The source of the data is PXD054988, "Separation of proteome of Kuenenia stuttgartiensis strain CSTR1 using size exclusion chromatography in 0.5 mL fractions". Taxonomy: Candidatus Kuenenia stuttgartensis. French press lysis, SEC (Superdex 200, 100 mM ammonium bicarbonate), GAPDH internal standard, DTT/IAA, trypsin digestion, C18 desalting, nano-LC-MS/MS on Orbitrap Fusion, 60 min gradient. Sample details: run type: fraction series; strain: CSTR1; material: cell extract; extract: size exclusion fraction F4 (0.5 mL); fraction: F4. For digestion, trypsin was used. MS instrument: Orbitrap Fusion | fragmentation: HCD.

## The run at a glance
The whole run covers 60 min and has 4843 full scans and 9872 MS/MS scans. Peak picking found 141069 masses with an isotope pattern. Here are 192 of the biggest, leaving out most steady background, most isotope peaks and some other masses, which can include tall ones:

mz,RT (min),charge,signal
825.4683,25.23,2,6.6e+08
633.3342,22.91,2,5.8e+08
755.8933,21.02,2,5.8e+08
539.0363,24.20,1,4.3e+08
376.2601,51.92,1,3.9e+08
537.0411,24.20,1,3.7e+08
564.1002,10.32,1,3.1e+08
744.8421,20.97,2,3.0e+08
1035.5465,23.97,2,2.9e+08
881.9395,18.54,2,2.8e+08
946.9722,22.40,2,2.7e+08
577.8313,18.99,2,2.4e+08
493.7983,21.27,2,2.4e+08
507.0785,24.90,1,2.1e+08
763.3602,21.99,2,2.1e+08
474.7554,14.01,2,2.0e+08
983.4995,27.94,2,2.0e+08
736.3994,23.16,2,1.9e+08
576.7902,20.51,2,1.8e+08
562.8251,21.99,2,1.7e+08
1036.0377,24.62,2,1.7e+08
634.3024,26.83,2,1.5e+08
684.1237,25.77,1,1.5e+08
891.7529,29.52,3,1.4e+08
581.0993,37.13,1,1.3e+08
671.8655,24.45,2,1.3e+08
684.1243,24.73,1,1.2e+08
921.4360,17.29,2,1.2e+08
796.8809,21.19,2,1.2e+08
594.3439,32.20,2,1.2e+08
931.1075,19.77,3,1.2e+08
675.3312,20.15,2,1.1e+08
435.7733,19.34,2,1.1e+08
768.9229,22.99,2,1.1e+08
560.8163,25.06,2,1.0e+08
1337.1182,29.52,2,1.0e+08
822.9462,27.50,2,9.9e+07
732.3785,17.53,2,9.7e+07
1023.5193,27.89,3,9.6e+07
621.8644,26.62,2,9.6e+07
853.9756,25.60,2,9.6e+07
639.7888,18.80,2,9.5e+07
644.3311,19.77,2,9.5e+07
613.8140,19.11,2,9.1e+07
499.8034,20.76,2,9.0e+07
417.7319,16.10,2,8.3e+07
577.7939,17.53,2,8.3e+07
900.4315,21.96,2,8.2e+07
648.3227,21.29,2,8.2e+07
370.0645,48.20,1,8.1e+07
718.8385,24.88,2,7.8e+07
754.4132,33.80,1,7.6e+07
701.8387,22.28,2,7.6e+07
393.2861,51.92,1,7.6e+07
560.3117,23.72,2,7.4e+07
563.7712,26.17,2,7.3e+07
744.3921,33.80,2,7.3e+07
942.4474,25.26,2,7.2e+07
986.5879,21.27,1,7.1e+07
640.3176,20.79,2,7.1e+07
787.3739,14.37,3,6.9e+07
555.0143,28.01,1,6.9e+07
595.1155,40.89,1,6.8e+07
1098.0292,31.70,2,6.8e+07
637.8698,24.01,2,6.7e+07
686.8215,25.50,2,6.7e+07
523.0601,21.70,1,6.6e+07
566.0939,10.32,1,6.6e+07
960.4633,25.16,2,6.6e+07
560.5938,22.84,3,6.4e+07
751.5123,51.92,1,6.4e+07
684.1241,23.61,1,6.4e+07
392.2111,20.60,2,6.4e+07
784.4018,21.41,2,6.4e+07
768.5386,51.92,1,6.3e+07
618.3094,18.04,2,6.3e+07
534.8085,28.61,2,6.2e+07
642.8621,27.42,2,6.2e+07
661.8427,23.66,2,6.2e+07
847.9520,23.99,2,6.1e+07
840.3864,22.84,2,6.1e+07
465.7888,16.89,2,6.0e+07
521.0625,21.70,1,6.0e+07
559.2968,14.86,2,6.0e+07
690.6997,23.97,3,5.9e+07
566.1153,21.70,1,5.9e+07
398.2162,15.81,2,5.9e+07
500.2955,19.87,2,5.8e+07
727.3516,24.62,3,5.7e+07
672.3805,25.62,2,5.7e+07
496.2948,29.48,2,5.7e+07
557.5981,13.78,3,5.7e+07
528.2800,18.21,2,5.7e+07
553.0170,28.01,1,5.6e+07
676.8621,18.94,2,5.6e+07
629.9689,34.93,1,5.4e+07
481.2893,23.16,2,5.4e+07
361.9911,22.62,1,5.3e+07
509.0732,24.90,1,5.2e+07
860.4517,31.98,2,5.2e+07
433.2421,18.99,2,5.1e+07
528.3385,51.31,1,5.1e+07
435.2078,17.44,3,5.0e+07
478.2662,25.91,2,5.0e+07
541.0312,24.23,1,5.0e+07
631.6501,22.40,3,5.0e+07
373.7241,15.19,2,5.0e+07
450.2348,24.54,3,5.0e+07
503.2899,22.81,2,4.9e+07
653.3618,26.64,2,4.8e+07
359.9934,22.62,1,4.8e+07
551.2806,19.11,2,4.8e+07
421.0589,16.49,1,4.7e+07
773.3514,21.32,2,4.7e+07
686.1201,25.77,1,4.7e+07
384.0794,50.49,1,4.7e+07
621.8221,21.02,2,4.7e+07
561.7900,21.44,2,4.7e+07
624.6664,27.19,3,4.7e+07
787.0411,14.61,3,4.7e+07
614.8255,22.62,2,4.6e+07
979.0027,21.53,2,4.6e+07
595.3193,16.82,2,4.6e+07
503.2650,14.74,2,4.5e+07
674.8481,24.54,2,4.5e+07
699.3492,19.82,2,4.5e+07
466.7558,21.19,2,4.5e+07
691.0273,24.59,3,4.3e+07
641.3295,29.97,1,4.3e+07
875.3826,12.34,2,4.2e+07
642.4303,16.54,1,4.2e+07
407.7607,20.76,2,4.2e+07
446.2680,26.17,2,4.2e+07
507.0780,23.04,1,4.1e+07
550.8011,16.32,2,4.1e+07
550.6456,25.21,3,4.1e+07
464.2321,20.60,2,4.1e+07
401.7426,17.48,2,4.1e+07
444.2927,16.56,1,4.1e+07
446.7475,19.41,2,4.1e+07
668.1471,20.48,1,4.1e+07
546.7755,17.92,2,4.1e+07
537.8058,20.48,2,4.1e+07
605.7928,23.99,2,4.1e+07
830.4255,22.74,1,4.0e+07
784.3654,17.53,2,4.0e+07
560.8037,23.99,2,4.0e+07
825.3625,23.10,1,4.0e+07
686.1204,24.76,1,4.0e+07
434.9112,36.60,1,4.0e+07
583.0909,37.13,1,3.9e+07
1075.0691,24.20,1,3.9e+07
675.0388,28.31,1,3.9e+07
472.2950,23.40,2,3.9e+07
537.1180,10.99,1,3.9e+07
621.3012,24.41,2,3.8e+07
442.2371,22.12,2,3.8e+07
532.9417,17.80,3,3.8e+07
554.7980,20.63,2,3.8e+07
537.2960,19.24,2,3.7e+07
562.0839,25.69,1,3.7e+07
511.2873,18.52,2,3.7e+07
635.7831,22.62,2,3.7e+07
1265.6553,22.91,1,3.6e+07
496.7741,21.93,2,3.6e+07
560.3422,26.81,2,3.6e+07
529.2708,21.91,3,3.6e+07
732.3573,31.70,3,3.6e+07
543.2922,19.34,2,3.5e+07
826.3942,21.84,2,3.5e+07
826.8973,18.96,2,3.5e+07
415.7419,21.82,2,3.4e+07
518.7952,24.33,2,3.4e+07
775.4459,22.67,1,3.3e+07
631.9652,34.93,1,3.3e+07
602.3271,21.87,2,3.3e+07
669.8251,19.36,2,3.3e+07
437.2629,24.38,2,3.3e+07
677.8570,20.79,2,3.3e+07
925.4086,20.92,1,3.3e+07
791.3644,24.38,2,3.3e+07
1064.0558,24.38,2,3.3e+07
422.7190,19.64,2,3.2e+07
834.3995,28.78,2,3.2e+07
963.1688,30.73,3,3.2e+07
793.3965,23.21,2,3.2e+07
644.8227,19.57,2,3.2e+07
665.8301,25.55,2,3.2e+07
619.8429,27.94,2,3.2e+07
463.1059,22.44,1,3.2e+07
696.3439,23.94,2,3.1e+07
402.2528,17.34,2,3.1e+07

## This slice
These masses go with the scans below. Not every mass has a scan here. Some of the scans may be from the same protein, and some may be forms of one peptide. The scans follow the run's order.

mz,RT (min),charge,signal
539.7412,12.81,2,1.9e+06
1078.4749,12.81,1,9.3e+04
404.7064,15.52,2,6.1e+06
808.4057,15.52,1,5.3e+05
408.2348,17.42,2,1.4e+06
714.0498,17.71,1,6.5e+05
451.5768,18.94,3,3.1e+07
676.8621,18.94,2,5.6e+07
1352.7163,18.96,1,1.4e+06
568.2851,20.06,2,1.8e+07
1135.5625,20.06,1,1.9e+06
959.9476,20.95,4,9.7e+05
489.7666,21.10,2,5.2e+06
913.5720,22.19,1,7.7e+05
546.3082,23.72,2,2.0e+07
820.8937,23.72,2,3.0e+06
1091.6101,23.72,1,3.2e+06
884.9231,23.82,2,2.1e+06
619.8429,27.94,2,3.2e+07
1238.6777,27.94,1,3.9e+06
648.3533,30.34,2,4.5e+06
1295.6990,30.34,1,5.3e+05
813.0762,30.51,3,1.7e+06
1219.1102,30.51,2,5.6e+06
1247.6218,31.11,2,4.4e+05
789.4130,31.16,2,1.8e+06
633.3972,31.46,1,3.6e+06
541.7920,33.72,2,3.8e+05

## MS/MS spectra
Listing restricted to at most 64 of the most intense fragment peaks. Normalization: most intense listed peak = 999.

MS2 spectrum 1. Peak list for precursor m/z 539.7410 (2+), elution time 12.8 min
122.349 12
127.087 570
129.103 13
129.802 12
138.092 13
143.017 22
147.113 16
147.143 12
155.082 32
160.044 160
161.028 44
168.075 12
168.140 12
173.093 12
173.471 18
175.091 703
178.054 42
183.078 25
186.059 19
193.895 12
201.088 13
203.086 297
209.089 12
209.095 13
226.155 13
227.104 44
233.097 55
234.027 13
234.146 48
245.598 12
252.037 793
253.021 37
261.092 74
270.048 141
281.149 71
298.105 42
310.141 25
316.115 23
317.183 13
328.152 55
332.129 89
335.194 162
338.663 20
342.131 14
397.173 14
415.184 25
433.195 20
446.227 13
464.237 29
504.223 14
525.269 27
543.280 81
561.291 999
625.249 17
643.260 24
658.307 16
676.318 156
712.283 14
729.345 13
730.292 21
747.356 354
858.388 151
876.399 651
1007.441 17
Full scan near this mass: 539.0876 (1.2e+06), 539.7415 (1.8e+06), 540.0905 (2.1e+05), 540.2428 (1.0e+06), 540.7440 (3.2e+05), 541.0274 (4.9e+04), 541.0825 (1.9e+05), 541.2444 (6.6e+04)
Ranking:
1. AMEADPETSK | very strong
Protein: Formate--tetrahydrofolate ligase (ftsH, Q1PUK7, Kuenenia stuttgartiensis)
Ion assignments:
122.349 12 ?
127.087 570 ?
129.103 13 y1-18
129.802 12 ?
138.092 13 ?
143.017 22 ?
147.113 16 y1
147.143 12 ?
155.082 32 ?
160.044 160 ?
161.028 44 ?
168.075 12 ?
168.140 12 ?
173.093 12 int(EA-28)
173.471 18 ?
175.091 703 a2
178.054 42 ?
183.078 25 int(EA-18)
186.059 19 ?
193.895 12 ?
201.088 13 int(EA)
203.086 297 b2
209.089 12 ?
209.095 13 int(PE-18)
226.155 13 ?
227.104 44 int(PE)
233.097 55 int(ME-28)
234.027 13 ?
234.146 48 y2
245.598 12 ?
252.037 793 ?
253.021 37 ?
261.092 74 int(ME)
270.048 141 ?
281.149 71 y5^2
298.105 42 int(EAD-18)
310.141 25 int(PET-18)
316.115 23 int(EAD)
317.183 13 y3-18
328.152 55 int(PET)
332.129 89 b3
335.194 162 y3
338.663 20 y6^2
342.131 14 int(DPE)
397.173 14 ?
415.184 25 int(PETS)
433.195 20 ?
446.227 13 y4-18
464.237 29 y4
504.223 14 y9^2
525.269 27 ?
543.280 81 y5-18
561.291 999 y5
625.249 17 ?
643.260 24 ?
658.307 16 y6-18
676.318 156 y6
712.283 14 ?
729.345 13 y7-18
730.292 21 ?
747.356 354 y7
858.388 151 y8-18
876.399 651 y8
1007.441 17 y9

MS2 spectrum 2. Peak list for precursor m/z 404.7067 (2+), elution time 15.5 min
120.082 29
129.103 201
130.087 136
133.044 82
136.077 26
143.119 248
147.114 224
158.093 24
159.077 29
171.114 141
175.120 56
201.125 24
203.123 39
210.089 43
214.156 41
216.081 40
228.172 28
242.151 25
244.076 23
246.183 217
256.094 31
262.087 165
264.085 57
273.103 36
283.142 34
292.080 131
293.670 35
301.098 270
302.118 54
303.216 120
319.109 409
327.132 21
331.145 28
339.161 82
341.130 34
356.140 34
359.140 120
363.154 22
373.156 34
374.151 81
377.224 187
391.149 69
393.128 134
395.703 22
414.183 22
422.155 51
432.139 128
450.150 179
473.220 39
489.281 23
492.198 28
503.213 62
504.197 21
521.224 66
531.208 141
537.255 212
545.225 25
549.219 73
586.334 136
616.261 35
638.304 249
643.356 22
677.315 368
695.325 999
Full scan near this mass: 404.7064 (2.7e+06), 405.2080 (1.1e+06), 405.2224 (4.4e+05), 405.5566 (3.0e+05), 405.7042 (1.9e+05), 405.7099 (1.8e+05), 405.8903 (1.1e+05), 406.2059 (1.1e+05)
Ranking:
1. LGTC[Carbamidomethyl]MVK | very strong
Protein: Formate--tetrahydrofolate ligase (ftsH, Q1PUK7, Kuenenia stuttgartiensis)
Ion assignments:
120.082 29 ?
129.103 201 y1-18
130.087 136 y1-17
133.044 82 imm C(cam)
136.077 26 ?
143.119 248 a2
147.114 224 y1
158.093 24 ?
159.077 29 int(GT)
171.114 141 b2
175.120 56 ?
201.125 24 ?
203.123 39 ?
210.089 43 ?
214.156 41 ?
216.081 40 ?
228.172 28 y2-18
242.151 25 ?
244.076 23 int(TC[Carbamidomethyl]-18)
246.183 217 y2
256.094 31 ?
262.087 165 int(TC[Carbamidomethyl])
264.085 57 int(C[Carbamidomethyl]M-28)
273.103 36 ?
283.142 34 ?
292.080 131 int(C[Carbamidomethyl]M)
293.670 35 ?
301.098 270 int(GTC[Carbamidomethyl]-18)
302.118 54 ?
303.216 120 ?
319.109 409 int(GTC[Carbamidomethyl])
327.132 21 ?
331.145 28 ?
339.161 82 y6-18^2
341.130 34 ?
356.140 34 ?
359.140 120 ?
363.154 22 ?
373.156 34 ?
374.151 81 ?
377.224 187 y3
391.149 69 int(C[Carbamidomethyl]MV)
393.128 134 int(TC[Carbamidomethyl]M)
395.703 22 p-18^2
414.183 22 b4-18
422.155 51 ?
432.139 128 ?
450.150 179 int(GTC[Carbamidomethyl]M)
473.220 39 ?
489.281 23 ?
492.198 28 int(TC[Carbamidomethyl]MV)
503.213 62 ?
504.197 21 ?
521.224 66 ?
531.208 141 ?
537.255 212 y4
545.225 25 b5-18
549.219 73 ?
586.334 136 ?
616.261 35 ?
638.304 249 y5
643.356 22 ?
677.315 368 y6-18
695.325 999 y6

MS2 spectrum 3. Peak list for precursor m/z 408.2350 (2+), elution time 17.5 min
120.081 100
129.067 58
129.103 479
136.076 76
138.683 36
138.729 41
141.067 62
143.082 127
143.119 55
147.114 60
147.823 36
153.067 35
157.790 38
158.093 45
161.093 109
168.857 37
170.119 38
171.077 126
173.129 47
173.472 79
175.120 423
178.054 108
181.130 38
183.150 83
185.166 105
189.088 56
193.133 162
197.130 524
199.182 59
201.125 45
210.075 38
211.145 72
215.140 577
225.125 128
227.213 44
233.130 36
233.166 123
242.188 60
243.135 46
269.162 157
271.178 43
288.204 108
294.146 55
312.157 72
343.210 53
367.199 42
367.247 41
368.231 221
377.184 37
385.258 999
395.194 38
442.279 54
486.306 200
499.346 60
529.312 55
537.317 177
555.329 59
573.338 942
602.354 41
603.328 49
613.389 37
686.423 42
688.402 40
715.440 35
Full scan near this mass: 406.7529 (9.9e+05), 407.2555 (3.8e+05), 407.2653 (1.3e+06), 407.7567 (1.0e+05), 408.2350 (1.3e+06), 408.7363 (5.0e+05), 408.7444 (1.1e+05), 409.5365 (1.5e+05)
Ranking:
1. ELSTPLR | very strong
Protein: Formate--tetrahydrofolate ligase (ftsH, Q1PUK7, Kuenenia stuttgartiensis)
Ion assignments:
120.081 100 ?
129.067 58 ?
129.103 479 ?
136.076 76 ?
138.683 36 ?
138.729 41 ?
141.067 62 ?
143.082 127 ?
143.119 55 ?
147.114 60 ?
147.823 36 ?
153.067 35 ?
157.790 38 ?
158.093 45 y1-17
161.093 109 int(ST-28)
168.857 37 ?
170.119 38 ?
171.077 126 int(ST-18)
173.129 47 int(LS-28)
173.472 79 ?
175.120 423 y1
178.054 108 ?
181.130 38 ?
183.150 83 int(PL-28)
185.166 105 ?
189.088 56 int(ST)
193.133 162 ?
197.130 524 ?
199.182 59 ?
201.125 45 int(LS)
210.075 38 ?
211.145 72 int(PL)
215.140 577 a2
225.125 128 b2-18
227.213 44 ?
233.130 36 ?
233.166 123 ?
242.188 60 ?
243.135 46 b2
269.162 157 ?
271.178 43 y2-17
288.204 108 y2
294.146 55 ?
312.157 72 b3-18
343.210 53 ?
367.199 42 ?
367.247 41 y3-18
368.231 221 y3-17
377.184 37 ?
385.258 999 y3
395.194 38 ?
442.279 54 ?
486.306 200 y4
499.346 60 ?
529.312 55 ?
537.317 177 ?
555.329 59 y5-18
573.338 942 y5
602.354 41 ?
603.328 49 ?
613.389 37 ?
686.423 42 y6
688.402 40 ?
715.440 35 ?

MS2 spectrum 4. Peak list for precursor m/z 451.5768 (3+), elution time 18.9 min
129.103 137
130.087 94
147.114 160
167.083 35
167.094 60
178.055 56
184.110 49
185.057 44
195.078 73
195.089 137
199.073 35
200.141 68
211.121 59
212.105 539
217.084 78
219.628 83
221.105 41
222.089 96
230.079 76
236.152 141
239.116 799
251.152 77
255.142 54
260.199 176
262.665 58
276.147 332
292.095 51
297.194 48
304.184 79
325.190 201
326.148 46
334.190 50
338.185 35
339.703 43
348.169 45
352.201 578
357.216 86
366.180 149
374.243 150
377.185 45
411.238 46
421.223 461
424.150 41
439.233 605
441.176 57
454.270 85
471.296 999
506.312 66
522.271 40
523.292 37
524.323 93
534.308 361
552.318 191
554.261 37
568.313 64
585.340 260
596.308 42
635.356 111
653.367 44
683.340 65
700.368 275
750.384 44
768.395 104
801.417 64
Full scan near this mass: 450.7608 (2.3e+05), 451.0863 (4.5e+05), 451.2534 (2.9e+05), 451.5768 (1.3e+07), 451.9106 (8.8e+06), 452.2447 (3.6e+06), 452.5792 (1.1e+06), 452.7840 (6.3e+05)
Ranking:
1. THLSLTDNPNIK | very strong
Protein: Formate--tetrahydrofolate ligase (ftsH, Q1PUK7, Kuenenia stuttgartiensis)
Ion assignments:
129.103 137 y1-18
130.087 94 y1-17
147.114 160 y1
167.083 35 ?
167.094 60 ?
178.055 56 ?
184.110 49 int(NP-28)
185.057 44 ?
195.078 73 ?
195.089 137 ?
199.073 35 int(TD-18)
200.141 68 ?
211.121 59 a2
212.105 539 int(NP)
217.084 78 int(TD)
219.628 83 ?
221.105 41 b2-18
222.089 96 ?
230.079 76 int(DN)
236.152 141 y4^2
239.116 799 b2
251.152 77 int(HL)
255.142 54 ?
260.199 176 y2
262.665 58 ?
276.147 332 ?
292.095 51 ?
297.194 48 ?
304.184 79 ?
325.190 201 int(PNI)
326.148 46 int(NPN)
334.190 50 b3-18
338.185 35 int(HLS)
339.703 43 ?
348.169 45 ?
352.201 578 b3
357.216 86 y3-17
366.180 149 ?
374.243 150 y3
377.185 45 ?
411.238 46 a4
421.223 461 b4-18
424.150 41 ?
439.233 605 b4
441.176 57 int(DNPN)
454.270 85 y4-17
471.296 999 y4
506.312 66 ?
522.271 40 ?
523.292 37 ?
524.323 93 a5
534.308 361 b5-18
552.318 191 b5
554.261 37 ?
568.313 64 y5-17
585.340 260 y5
596.308 42 ?
635.356 111 b6-18
653.367 44 b6
683.340 65 y6-17
700.368 275 y6
750.384 44 b7-18
768.395 104 b7
801.417 64 y7

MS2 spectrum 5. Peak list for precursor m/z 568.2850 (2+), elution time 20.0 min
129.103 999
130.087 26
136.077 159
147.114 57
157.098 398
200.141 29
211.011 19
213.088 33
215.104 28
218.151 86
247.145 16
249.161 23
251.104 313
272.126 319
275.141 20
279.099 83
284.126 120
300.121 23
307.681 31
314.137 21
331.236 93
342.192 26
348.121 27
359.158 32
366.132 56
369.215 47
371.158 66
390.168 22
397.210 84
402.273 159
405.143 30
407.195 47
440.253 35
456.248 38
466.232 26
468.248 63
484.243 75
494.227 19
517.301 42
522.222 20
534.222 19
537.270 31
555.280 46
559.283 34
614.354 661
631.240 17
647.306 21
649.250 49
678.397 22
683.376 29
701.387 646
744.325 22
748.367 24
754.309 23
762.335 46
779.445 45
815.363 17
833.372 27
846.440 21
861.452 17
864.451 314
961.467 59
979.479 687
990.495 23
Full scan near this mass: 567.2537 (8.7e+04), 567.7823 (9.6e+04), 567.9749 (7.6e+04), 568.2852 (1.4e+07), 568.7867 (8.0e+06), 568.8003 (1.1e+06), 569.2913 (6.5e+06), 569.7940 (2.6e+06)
Ranking:
1. GVDYSPDALAK | very strong
Protein: Formate--tetrahydrofolate ligase (ftsH, Q1PUK7, Kuenenia stuttgartiensis)
Ion assignments:
129.103 999 a2
130.087 26 y1-17
136.077 159 imm Y
147.114 57 y1
157.098 398 b2
200.141 29 y2-18
211.011 19 ?
213.088 33 int(PD)
215.104 28 int(VD)
218.151 86 y2
247.145 16 ?
249.161 23 ?
251.104 313 int(YS)
272.126 319 b3
275.141 20 ?
279.099 83 int(DY)
284.126 120 int(PDA)
300.121 23 int(SPD)
307.681 31 y6^2
314.137 21 ?
331.236 93 y3
342.192 26 y7-18^2
348.121 27 int(DYS-18)
359.158 32 ?
366.132 56 int(DYS)
369.215 47 ?
371.158 66 int(SPDA)
390.168 22 ?
397.210 84 int(PDAL)
402.273 159 y4
405.143 30 ?
407.195 47 ?
440.253 35 ?
456.248 38 ?
466.232 26 ?
468.248 63 int(PDALA)
484.243 75 ?
494.227 19 a5
517.301 42 y5
522.222 20 b5
534.222 19 ?
537.270 31 ?
555.280 46 ?
559.283 34 p-18^2
614.354 661 y6
631.240 17 ?
647.306 21 ?
649.250 49 ?
678.397 22 ?
683.376 29 y7-18
701.387 646 y7
744.325 22 ?
748.367 24 ?
754.309 23 ?
762.335 46 ?
779.445 45 ?
815.363 17 ?
833.372 27 ?
846.440 21 y8-18
861.452 17 ?
864.451 314 y8
961.467 59 y9-18
979.479 687 y9
990.495 23 ?

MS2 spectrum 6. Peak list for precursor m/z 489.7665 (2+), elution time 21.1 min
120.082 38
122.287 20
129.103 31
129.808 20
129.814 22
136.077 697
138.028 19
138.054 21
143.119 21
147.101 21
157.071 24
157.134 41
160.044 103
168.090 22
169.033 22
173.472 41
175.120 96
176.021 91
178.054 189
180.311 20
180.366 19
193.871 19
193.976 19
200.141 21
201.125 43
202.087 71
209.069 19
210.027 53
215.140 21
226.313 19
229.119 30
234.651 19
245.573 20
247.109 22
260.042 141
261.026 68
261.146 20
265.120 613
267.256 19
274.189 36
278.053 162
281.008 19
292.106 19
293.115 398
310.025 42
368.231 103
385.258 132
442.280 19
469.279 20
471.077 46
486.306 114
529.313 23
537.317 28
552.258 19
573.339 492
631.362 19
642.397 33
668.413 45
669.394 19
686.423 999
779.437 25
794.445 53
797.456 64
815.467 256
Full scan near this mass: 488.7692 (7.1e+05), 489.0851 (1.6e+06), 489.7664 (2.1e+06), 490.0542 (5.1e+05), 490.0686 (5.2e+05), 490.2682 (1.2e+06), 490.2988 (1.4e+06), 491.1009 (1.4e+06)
Relative to scan 3, this peptide measures about 163.06 Da heavier. The peaks in common include scan 3's y1, y3, y4, y5 and y6.
Ranking:
1. YELSTPLR | very strong
Protein: Formate--tetrahydrofolate ligase (ftsH, Q1PUK7, Kuenenia stuttgartiensis)
Ion assignments:
120.082 38 ?
122.287 20 ?
129.103 31 ?
129.808 20 ?
129.814 22 ?
136.077 697 imm Y
138.028 19 ?
138.054 21 ?
143.119 21 ?
147.101 21 ?
157.071 24 ?
157.134 41 ?
160.044 103 ?
168.090 22 ?
169.033 22 ?
173.472 41 ?
175.120 96 y1
176.021 91 ?
178.054 189 ?
180.311 20 ?
180.366 19 ?
193.871 19 ?
193.976 19 ?
200.141 21 ?
201.125 43 int(LS)
202.087 71 ?
209.069 19 ?
210.027 53 ?
215.140 21 ?
226.313 19 ?
229.119 30 ?
234.651 19 y4-18^2
245.573 20 ?
247.109 22 ?
260.042 141 ?
261.026 68 ?
261.146 20 ?
265.120 613 a2
267.256 19 ?
274.189 36 ?
278.053 162 ?
281.008 19 ?
292.106 19 ?
293.115 398 b2
310.025 42 ?
368.231 103 y3-17
385.258 132 y3
442.280 19 ?
469.279 20 y4-17
471.077 46 ?
486.306 114 y4
529.313 23 ?
537.317 28 ?
552.258 19 ?
573.339 492 y5
631.362 19 ?
642.397 33 ?
668.413 45 y6-18
669.394 19 y6-17
686.423 999 y6
779.437 25 ?
794.445 53 ?
797.456 64 y7-18
815.467 256 y7

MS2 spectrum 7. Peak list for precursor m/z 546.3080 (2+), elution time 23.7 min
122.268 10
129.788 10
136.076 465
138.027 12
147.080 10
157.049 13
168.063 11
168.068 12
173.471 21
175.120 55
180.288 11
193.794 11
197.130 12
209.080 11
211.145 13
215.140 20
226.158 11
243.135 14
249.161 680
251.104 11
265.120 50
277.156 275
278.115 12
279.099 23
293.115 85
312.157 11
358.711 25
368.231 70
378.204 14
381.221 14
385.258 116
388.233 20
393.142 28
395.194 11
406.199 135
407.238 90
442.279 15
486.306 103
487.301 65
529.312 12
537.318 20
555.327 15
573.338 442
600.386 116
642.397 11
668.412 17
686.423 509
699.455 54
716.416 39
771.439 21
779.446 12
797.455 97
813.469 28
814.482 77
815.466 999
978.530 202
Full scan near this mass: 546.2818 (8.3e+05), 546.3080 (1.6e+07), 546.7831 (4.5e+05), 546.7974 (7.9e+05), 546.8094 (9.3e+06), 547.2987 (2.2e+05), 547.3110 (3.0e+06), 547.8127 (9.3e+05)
Relative to scan 6, this peptide measures about 113.08 Da heavier. Recurring here: scan 6's y1, y3, y4, y5, y6 and y7. Shifted by that mass: that scan's b2 to 406.199 (b3 here).
Ranking:
1. LYELSTPLR | very strong
Protein: Formate--tetrahydrofolate ligase (ftsH, Q1PUK7, Kuenenia stuttgartiensis)
Ion assignments:
122.268 10 ?
129.788 10 ?
136.076 465 imm Y
138.027 12 ?
147.080 10 ?
157.049 13 ?
168.063 11 ?
168.068 12 ?
173.471 21 ?
175.120 55 y1
180.288 11 ?
193.794 11 ?
197.130 12 ?
209.080 11 ?
211.145 13 int(PL)
215.140 20 int(EL-28)
226.158 11 ?
243.135 14 int(EL)
249.161 680 a2
251.104 11 ?
265.120 50 int(YE-28)
277.156 275 b2
278.115 12 ?
279.099 23 ?
293.115 85 int(YE)
312.157 11 ?
358.711 25 ?
368.231 70 y3-17
378.204 14 a3
381.221 14 ?
385.258 116 y3
388.233 20 ?
393.142 28 ?
395.194 11 ?
406.199 135 b3
407.238 90 ?
442.279 15 ?
486.306 103 y4
487.301 65 ?
529.312 12 ?
537.318 20 ?
555.327 15 y5-18
573.338 442 y5
600.386 116 ?
642.397 11 ?
668.412 17 y6-18
686.423 509 y6
699.455 54 ?
716.416 39 ?
771.439 21 ?
779.446 12 ?
797.455 97 y7-18
813.469 28 ?
814.482 77 ?
815.466 999 y7
978.530 202 y8

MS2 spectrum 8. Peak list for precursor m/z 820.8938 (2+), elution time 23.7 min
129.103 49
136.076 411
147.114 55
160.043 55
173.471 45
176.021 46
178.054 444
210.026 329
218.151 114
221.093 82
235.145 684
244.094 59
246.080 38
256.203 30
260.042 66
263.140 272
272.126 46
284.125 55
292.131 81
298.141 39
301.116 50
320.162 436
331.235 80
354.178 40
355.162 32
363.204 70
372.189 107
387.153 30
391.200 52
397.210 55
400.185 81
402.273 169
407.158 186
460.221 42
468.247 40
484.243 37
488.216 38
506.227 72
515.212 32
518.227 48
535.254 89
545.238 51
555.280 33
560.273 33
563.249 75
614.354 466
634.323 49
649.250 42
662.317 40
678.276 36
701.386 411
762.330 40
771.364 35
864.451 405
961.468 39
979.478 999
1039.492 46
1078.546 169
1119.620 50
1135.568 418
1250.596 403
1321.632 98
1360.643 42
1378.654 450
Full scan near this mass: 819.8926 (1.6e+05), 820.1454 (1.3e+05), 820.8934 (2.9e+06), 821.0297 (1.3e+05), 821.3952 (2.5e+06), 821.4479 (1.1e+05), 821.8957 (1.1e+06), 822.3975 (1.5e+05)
Relative to scan 5, this peptide measures about 505.22 Da heavier. Shared peaks include scan 5's y1, y2, y3, y4, y6, y7, y8 and y9. Shifted by that mass: scan 5's b2 to 662.317 (b7 here).
Ranking:
1. VYGADGVDYSPDALAK | very strong
Protein: Formate--tetrahydrofolate ligase (ftsH, Q1PUK7, Kuenenia stuttgartiensis)
Ion assignments:
129.103 49 y1-18
136.076 411 imm Y
147.114 55 y1
160.043 55 ?
173.471 45 ?
176.021 46 ?
178.054 444 ?
210.026 329 ?
218.151 114 y2
221.093 82 int(YG)
235.145 684 a2
244.094 59 int(GAD)
246.080 38 ?
256.203 30 ?
260.042 66 ?
263.140 272 b2
272.126 46 int(DGV)
284.125 55 int(PDA)
292.131 81 int(YGA)
298.141 39 ?
301.116 50 int(GADG)
320.162 436 b3
331.235 80 y3
354.178 40 ?
355.162 32 ?
363.204 70 a4
372.189 107 ?
387.153 30 int(DGVD)
391.200 52 b4
397.210 55 int(PDAL)
400.185 81 ?
402.273 169 y4
407.158 186 int(YGAD)
460.221 42 ?
468.247 40 int(PDALA)
484.243 37 ?
488.216 38 b5-18
506.227 72 b5
515.212 32 ?
518.227 48 ?
535.254 89 a6
545.238 51 b6-18
555.280 33 ?
560.273 33 ?
563.249 75 b6
614.354 466 y6
634.323 49 a7
649.250 42 ?
662.317 40 b7
678.276 36 ?
701.386 411 y7
762.330 40 ?
771.364 35 y15^2
864.451 405 y8
961.468 39 y9-18
979.478 999 y9
1039.492 46 ?
1078.546 169 y10
1119.620 50 ?
1135.568 418 y11
1250.596 403 y12
1321.632 98 y13
1360.643 42 y14-18
1378.654 450 y14

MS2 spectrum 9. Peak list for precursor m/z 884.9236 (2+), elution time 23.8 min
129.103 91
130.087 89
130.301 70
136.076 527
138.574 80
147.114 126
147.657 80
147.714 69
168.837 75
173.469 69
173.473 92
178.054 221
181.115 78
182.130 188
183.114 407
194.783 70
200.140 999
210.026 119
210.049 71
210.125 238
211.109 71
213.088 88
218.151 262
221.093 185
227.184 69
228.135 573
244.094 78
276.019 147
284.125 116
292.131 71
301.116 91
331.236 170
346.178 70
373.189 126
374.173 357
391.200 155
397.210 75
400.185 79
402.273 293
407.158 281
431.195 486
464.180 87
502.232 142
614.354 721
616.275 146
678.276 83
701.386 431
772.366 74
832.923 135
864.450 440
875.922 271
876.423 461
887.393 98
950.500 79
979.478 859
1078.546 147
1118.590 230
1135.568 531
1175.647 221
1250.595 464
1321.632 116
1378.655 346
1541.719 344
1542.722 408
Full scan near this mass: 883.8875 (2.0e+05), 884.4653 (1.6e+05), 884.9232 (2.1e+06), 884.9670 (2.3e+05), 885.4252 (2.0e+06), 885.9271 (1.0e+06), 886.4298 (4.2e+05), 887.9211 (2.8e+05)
Against scan 8, the neutral mass is about 128.06 Da heavier. Recurring here: scan 8's y7, y8, y9, y10, y11, y12, y13 and y14. Moved by the same mass: that scan's b2 to 391.200 (b3 here).
Ranking:
1. QVYGADGVDYSPDALAK | very strong
Protein: Formate--tetrahydrofolate ligase (ftsH, Q1PUK7, Kuenenia stuttgartiensis)
Ion assignments:
129.103 91 y1-18
130.087 89 y1-17
130.301 70 ?
136.076 527 imm Y
138.574 80 ?
147.114 126 y1
147.657 80 ?
147.714 69 ?
168.837 75 ?
173.469 69 ?
173.473 92 ?
178.054 221 ?
181.115 78 ?
182.130 188 ?
183.114 407 ?
194.783 70 ?
200.140 999 a2
210.026 119 ?
210.049 71 ?
210.125 238 b2-18
211.109 71 b2-17
213.088 88 int(PD)
218.151 262 y2
221.093 185 int(YG)
227.184 69 ?
228.135 573 b2
244.094 78 int(GAD)
276.019 147 ?
284.125 116 int(PDA)
292.131 71 int(YGA)
301.116 91 int(GADG)
331.236 170 y3
346.178 70 ?
373.189 126 b3-18
374.173 357 b3-17
391.200 155 b3
397.210 75 int(PDAL)
400.185 79 ?
402.273 293 y4
407.158 281 int(YGAD)
431.195 486 b4-17
464.180 87 ?
502.232 142 b5-17
614.354 721 y6
616.275 146 b6-18
678.276 83 ?
701.386 431 y7
772.366 74 b8-18
832.923 135 ?
864.450 440 y8
875.922 271 p-18^2
876.423 461 p-18^2 isotope
887.393 98 b9-18
950.500 79 ?
979.478 859 y9
1078.546 147 y10
1118.590 230 ?
1135.568 531 y11
1175.647 221 ?
1250.595 464 y12
1321.632 116 y13
1378.655 346 y14
1541.719 344 y15
1542.722 408 y15 isotope

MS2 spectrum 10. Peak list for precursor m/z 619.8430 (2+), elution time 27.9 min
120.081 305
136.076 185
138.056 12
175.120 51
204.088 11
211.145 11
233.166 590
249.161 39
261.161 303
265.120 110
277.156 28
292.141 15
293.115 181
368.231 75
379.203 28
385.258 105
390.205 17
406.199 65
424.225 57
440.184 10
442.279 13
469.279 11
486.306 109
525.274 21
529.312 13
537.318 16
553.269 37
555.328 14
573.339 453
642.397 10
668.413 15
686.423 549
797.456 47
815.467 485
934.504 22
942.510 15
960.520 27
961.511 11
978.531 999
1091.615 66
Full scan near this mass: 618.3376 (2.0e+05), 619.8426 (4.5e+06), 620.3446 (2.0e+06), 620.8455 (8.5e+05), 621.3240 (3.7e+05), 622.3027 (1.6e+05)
Against scan 7, the neutral mass is about 147.07 Da heavier. Recurring here: scan 7's y1, y3, y4, y5, y6, y7 and y8. Shifted by that mass: that scan's b2 to 424.225 (b3 here), b3 to 553.269 (b4 here).
Ranking:
1. FLYELSTPLR | very strong
Protein: Formate--tetrahydrofolate ligase (ftsH, Q1PUK7, Kuenenia stuttgartiensis)
Ion assignments:
120.081 305 imm F
136.076 185 imm Y
138.056 12 ?
175.120 51 y1
204.088 11 ?
211.145 11 int(PL)
233.166 590 a2
249.161 39 int(LY-28)
261.161 303 b2
265.120 110 int(YE-28)
277.156 28 int(LY)
292.141 15 ?
293.115 181 int(YE)
368.231 75 y3-17
379.203 28 ?
385.258 105 y3
390.205 17 ?
406.199 65 int(LYE)
424.225 57 b3
440.184 10 ?
442.279 13 ?
469.279 11 y4-17
486.306 109 y4
525.274 21 a4
529.312 13 ?
537.318 16 ?
553.269 37 b4
555.328 14 y5-18
573.339 453 y5
642.397 10 ?
668.413 15 y6-18
686.423 549 y6
797.456 47 y7-18
815.467 485 y7
934.504 22 ?
942.510 15 ?
960.520 27 y8-18
961.511 11 y8-17
978.531 999 y8
1091.615 66 y9

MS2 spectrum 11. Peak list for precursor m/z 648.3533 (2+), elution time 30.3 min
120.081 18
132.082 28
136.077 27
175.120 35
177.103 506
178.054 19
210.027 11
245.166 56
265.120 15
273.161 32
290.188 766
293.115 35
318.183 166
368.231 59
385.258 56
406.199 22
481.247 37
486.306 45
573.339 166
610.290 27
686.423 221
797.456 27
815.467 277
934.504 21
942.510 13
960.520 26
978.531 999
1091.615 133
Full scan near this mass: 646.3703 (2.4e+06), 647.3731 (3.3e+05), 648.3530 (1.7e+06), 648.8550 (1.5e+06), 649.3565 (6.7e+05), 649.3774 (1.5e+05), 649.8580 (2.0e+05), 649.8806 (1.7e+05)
Compared with scan 10, this peptide measures about 57.02 Da heavier. Shared peaks include scan 10's y1, y3, y4, y5, y6, y7, y8 and y9. Shifted by that mass: that scan's b2 to 318.183, b3 to 481.247, b4 to 610.290.
Ranking:
1. [Carbamidomethyl]-FLYELSTPLR | strong
Protein: Formate--tetrahydrofolate ligase (ftsH, Q1PUK7, Kuenenia stuttgartiensis)
Ion assignments:
120.081 18 imm F
132.082 28 ?
136.077 27 imm Y
175.120 35 y1
177.103 506 a1
178.054 19 ?
210.027 11 ?
245.166 56 ?
265.120 15 int(YE-28)
273.161 32 ?
290.188 766 a2
293.115 35 int(YE)
318.183 166 b2
368.231 59 y3-17
385.258 56 y3
406.199 22 int(LYE)
481.247 37 b3
486.306 45 y4
573.339 166 y5
610.290 27 b4
686.423 221 y6
797.456 27 y7-18
815.467 277 y7
934.504 21 ?
942.510 13 ?
960.520 26 y8-18
978.531 999 y8
1091.615 133 y9

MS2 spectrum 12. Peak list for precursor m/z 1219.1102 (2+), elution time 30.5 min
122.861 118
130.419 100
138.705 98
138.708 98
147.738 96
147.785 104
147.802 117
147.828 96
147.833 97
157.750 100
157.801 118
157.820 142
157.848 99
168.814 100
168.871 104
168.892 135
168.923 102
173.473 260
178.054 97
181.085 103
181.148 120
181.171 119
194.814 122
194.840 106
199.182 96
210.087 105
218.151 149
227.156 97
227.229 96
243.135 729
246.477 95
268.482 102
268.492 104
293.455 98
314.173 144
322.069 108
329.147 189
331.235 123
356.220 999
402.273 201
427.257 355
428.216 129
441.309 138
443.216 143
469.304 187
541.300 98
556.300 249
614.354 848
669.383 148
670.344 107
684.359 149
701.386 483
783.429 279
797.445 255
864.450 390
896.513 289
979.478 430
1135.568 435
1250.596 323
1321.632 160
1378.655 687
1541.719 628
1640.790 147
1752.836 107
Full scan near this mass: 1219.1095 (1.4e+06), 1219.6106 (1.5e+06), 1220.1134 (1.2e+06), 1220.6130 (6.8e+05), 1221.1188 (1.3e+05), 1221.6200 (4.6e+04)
Compared with scan 9, this peptide measures about 668.37 Da heavier. Shared peaks include that scan's y7, y8, y9, y11, y12, y13, y14 and y15. Shifted by that mass: that scan's b2 to 896.513 (b8 here).
Ranking:
1. IELIAEQVYGADGVDYSPDALAK | very strong
Protein: Formate--tetrahydrofolate ligase (ftsH, Q1PUK7, Kuenenia stuttgartiensis)
Ion assignments:
122.861 118 ?
130.419 100 ?
138.705 98 ?
138.708 98 ?
147.738 96 ?
147.785 104 ?
147.802 117 ?
147.828 96 ?
147.833 97 ?
157.750 100 ?
157.801 118 ?
157.820 142 ?
157.848 99 ?
168.814 100 ?
168.871 104 ?
168.892 135 ?
168.923 102 ?
173.473 260 ?
178.054 97 ?
181.085 103 ?
181.148 120 ?
181.171 119 ?
194.814 122 ?
194.840 106 ?
199.182 96 ?
210.087 105 ?
218.151 149 y2
227.156 97 ?
227.229 96 ?
243.135 729 b2
246.477 95 ?
268.482 102 ?
268.492 104 ?
293.455 98 ?
314.173 144 int(IAE)
322.069 108 ?
329.147 189 int(AEQ)
331.235 123 y3
356.220 999 b3
402.273 201 y4
427.257 355 int(ELIA)
428.216 129 int(AEQV)
441.309 138 a4
443.216 143 ?
469.304 187 b4
541.300 98 ?
556.300 249 ?
614.354 848 y6
669.383 148 b6
670.344 107 ?
684.359 149 y7-17
701.386 483 y7
783.429 279 ?
797.445 255 b7
864.450 390 y8
896.513 289 b8
979.478 430 y9
1135.568 435 y11
1250.596 323 y12
1321.632 160 y13
1378.655 687 y14
1541.719 628 y15
1640.790 147 y16
1752.836 107 ?

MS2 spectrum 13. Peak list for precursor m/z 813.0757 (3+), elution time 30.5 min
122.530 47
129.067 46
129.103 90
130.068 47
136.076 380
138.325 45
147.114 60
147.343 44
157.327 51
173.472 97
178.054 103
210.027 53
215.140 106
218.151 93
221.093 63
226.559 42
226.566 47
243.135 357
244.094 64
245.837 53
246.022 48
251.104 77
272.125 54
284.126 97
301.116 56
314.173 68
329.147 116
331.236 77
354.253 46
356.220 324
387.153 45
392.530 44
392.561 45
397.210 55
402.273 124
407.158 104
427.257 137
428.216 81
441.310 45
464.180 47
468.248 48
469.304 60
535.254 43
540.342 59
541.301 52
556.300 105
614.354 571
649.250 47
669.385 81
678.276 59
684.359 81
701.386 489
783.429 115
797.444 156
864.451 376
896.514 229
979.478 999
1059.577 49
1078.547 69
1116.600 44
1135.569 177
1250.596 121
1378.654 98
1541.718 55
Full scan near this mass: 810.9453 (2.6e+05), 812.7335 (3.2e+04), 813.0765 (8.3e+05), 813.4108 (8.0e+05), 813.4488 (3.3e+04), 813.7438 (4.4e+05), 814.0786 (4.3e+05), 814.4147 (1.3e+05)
Same neutral mass as scan 12, in a different charge state and at about the same time. Shared peaks include scan 12's y6, y7, y8, y9, y11, y12, y14 and y15.
Ranking:
1. IELIAEQVYGADGVDYSPDALAK | very strong
Protein: Formate--tetrahydrofolate ligase (ftsH, Q1PUK7, Kuenenia stuttgartiensis)
Ion assignments:
122.530 47 ?
129.067 46 int(GA)
129.103 90 y1-18
130.068 47 ?
136.076 380 imm Y
138.325 45 ?
147.114 60 y1
147.343 44 ?
157.327 51 ?
173.472 97 ?
178.054 103 ?
210.027 53 ?
215.140 106 a2
218.151 93 y2
221.093 63 int(YG)
226.559 42 ?
226.566 47 ?
243.135 357 b2
244.094 64 int(GAD)
245.837 53 ?
246.022 48 ?
251.104 77 int(YS)
272.125 54 int(DGV)
284.126 97 int(PDA)
301.116 56 int(GADG)
314.173 68 int(IAE)
329.147 116 int(AEQ)
331.236 77 y3
354.253 46 ?
356.220 324 b3
387.153 45 int(DGVD)
392.530 44 ?
392.561 45 ?
397.210 55 int(PDAL)
402.273 124 y4
407.158 104 int(YGAD)
427.257 137 int(ELIA)
428.216 81 int(AEQV)
441.310 45 a4
464.180 47 ?
468.248 48 int(PDALA)
469.304 60 b4
535.254 43 ?
540.342 59 b5
541.301 52 ?
556.300 105 ?
614.354 571 y6
649.250 47 ?
669.385 81 b6
678.276 59 ?
684.359 81 y7-17
701.386 489 y7
783.429 115 ?
797.444 156 b7
864.451 376 y8
896.514 229 b8
979.478 999 y9
1059.577 49 b9
1078.547 69 y10
1116.600 44 b10
1135.569 177 y11
1250.596 121 y12
1378.654 98 y14
1541.718 55 y15

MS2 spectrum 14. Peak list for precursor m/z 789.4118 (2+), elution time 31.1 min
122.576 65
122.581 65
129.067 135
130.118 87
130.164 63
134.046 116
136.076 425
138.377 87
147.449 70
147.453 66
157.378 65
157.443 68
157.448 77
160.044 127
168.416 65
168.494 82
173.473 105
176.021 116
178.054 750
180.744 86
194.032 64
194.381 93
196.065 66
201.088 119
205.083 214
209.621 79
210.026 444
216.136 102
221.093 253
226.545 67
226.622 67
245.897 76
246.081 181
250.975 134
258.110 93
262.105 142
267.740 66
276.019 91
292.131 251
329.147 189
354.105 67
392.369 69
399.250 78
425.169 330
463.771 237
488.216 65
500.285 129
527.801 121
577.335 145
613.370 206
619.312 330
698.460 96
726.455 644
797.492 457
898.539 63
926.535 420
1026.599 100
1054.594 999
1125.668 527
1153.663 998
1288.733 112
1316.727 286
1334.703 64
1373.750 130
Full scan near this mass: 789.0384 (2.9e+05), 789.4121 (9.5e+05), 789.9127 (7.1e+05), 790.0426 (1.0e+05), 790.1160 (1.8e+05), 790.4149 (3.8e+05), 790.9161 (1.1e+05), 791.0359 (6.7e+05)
Ranking:
1. TRIELIAEQVYGAD | very strong
Protein: Formate--tetrahydrofolate ligase (ftsH, Q1PUK7, Kuenenia stuttgartiensis)
Ion assignments:
122.576 65 ?
122.581 65 ?
129.067 135 int(GA)
130.118 87 ?
130.164 63 ?
134.046 116 y1
136.076 425 imm Y
138.377 87 ?
147.449 70 ?
147.453 66 ?
157.378 65 ?
157.443 68 ?
157.448 77 ?
160.044 127 ?
168.416 65 ?
168.494 82 ?
173.473 105 ?
176.021 116 ?
178.054 750 ?
180.744 86 ?
194.032 64 ?
194.381 93 ?
196.065 66 ?
201.088 119 int(AE)
205.083 214 y2
209.621 79 ?
210.026 444 ?
216.136 102 ?
221.093 253 int(YG)
226.545 67 ?
226.622 67 ?
245.897 76 ?
246.081 181 ?
250.975 134 ?
258.110 93 int(EQ)
262.105 142 y3
267.740 66 ?
276.019 91 ?
292.131 251 int(YGA)
329.147 189 int(AEQ)
354.105 67 ?
392.369 69 ?
399.250 78 b7^2
425.169 330 y4
463.771 237 b8^2
488.216 65 ?
500.285 129 b4
527.801 121 b9^2
577.335 145 b10^2
613.370 206 b5
619.312 330 ?
698.460 96 a6
726.455 644 b6
797.492 457 b7
898.539 63 a8
926.535 420 b8
1026.599 100 a9
1054.594 999 b9
1125.668 527 a10
1153.663 998 b10
1288.733 112 a11
1316.727 286 b11
1334.703 64 ?
1373.750 130 b12

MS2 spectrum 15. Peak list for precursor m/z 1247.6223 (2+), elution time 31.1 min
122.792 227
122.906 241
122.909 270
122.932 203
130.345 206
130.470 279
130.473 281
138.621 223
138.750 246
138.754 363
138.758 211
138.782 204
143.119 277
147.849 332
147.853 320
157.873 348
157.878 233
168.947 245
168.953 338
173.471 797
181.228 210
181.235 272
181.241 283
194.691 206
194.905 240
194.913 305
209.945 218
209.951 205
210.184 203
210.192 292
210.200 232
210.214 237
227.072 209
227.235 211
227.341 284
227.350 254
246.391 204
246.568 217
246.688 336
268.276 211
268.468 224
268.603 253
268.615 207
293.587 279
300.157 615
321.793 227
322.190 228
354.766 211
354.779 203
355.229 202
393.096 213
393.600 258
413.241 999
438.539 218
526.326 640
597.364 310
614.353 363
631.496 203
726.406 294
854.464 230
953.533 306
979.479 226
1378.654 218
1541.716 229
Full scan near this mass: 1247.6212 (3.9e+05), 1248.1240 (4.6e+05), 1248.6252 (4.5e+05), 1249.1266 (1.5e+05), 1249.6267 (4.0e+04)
Ranking:
1. [Carbamidomethyl]-IELIAEQVYGADGVDYSPDALAK | weak
Protein: Formate--tetrahydrofolate ligase (ftsH, Q1PUK7, Kuenenia stuttgartiensis), if the peptide is right
Ion assignments:
122.792 227 ?
122.906 241 ?
122.909 270 ?
122.932 203 ?
130.345 206 ?
130.470 279 ?
130.473 281 ?
138.621 223 ?
138.750 246 ?
138.754 363 ?
138.758 211 ?
138.782 204 ?
143.119 277 a1
147.849 332 ?
147.853 320 ?
157.873 348 ?
157.878 233 ?
168.947 245 ?
168.953 338 ?
173.471 797 ?
181.228 210 ?
181.235 272 ?
181.241 283 ?
194.691 206 ?
194.905 240 ?
194.913 305 ?
209.945 218 ?
209.951 205 ?
210.184 203 ?
210.192 292 ?
210.200 232 ?
210.214 237 ?
227.072 209 ?
227.235 211 ?
227.341 284 ?
227.350 254 ?
246.391 204 ?
246.568 217 ?
246.688 336 ?
268.276 211 ?
268.468 224 ?
268.603 253 ?
268.615 207 ?
293.587 279 ?
300.157 615 b2
321.793 227 ?
322.190 228 ?
354.766 211 ?
354.779 203 ?
355.229 202 ?
393.096 213 ?
393.600 258 ?
413.241 999 b3
438.539 218 ?
526.326 640 b4
597.364 310 b5
614.353 363 y6
631.496 203 ?
726.406 294 b6
854.464 230 b7
953.533 306 b8
979.479 226 y9
1378.654 218 y14
1541.716 229 y15

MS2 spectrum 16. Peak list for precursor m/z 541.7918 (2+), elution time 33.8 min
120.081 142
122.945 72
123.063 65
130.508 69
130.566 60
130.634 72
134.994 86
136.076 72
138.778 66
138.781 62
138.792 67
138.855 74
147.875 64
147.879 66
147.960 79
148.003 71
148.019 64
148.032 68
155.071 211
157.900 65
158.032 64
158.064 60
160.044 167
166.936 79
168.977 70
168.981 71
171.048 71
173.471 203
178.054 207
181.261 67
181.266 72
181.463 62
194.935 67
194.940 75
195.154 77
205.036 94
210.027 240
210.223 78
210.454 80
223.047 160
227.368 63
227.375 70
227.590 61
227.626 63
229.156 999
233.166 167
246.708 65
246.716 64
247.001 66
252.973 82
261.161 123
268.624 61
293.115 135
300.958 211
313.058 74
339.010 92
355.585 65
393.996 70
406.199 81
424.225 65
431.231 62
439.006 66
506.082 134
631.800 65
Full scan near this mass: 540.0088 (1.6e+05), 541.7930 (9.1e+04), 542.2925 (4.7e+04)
Ranking: unidentified

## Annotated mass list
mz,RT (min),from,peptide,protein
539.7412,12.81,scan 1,AMEADPETSK,ftsH
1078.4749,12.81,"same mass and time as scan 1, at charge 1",AMEADPETSK,ftsH
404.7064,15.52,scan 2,LGTC[Carbamidomethyl]MVK,ftsH
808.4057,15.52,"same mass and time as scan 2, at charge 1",LGTC[Carbamidomethyl]MVK,ftsH
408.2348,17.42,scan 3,ELSTPLR,ftsH
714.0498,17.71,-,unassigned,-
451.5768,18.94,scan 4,THLSLTDNPNIK,ftsH
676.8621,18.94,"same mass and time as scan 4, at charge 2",THLSLTDNPNIK,ftsH
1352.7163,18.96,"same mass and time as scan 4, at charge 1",THLSLTDNPNIK,ftsH
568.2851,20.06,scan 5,GVDYSPDALAK,ftsH
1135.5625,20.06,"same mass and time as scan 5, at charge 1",GVDYSPDALAK,ftsH
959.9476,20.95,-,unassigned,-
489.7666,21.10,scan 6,YELSTPLR,ftsH
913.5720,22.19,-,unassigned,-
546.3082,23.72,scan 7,LYELSTPLR,ftsH
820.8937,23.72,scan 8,VYGADGVDYSPDALAK,ftsH
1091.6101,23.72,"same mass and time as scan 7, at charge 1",LYELSTPLR,ftsH
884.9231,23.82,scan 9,QVYGADGVDYSPDALAK,ftsH
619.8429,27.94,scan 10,FLYELSTPLR,ftsH
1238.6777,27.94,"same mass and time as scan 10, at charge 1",FLYELSTPLR,ftsH
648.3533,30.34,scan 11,[Carbamidomethyl]-FLYELSTPLR,ftsH
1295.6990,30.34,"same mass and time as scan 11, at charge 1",[Carbamidomethyl]-FLYELSTPLR,ftsH
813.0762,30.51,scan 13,IELIAEQVYGADGVDYSPDALAK,ftsH
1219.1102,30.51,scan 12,IELIAEQVYGADGVDYSPDALAK,ftsH
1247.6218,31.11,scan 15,[Carbamidomethyl]-IELIAEQVYGADGVDYSPDALAK (only a guess),"ftsH, if the peptide is right"
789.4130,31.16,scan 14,TRIELIAEQVYGAD,ftsH
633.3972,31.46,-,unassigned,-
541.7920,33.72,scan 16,unassigned,-

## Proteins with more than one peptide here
- Scans 1, 2, 3, 4, 5, 6, 7, 8, 9, 10, 11, 12, 13 and 14: 12 peptides of Formate--tetrahydrofolate ligase (ftsH, Q1PUK7, Kuenenia stuttgartiensis). These scans cover residues 465-499 and 502-530 of its 587 residues. Scan 15 may belong here too.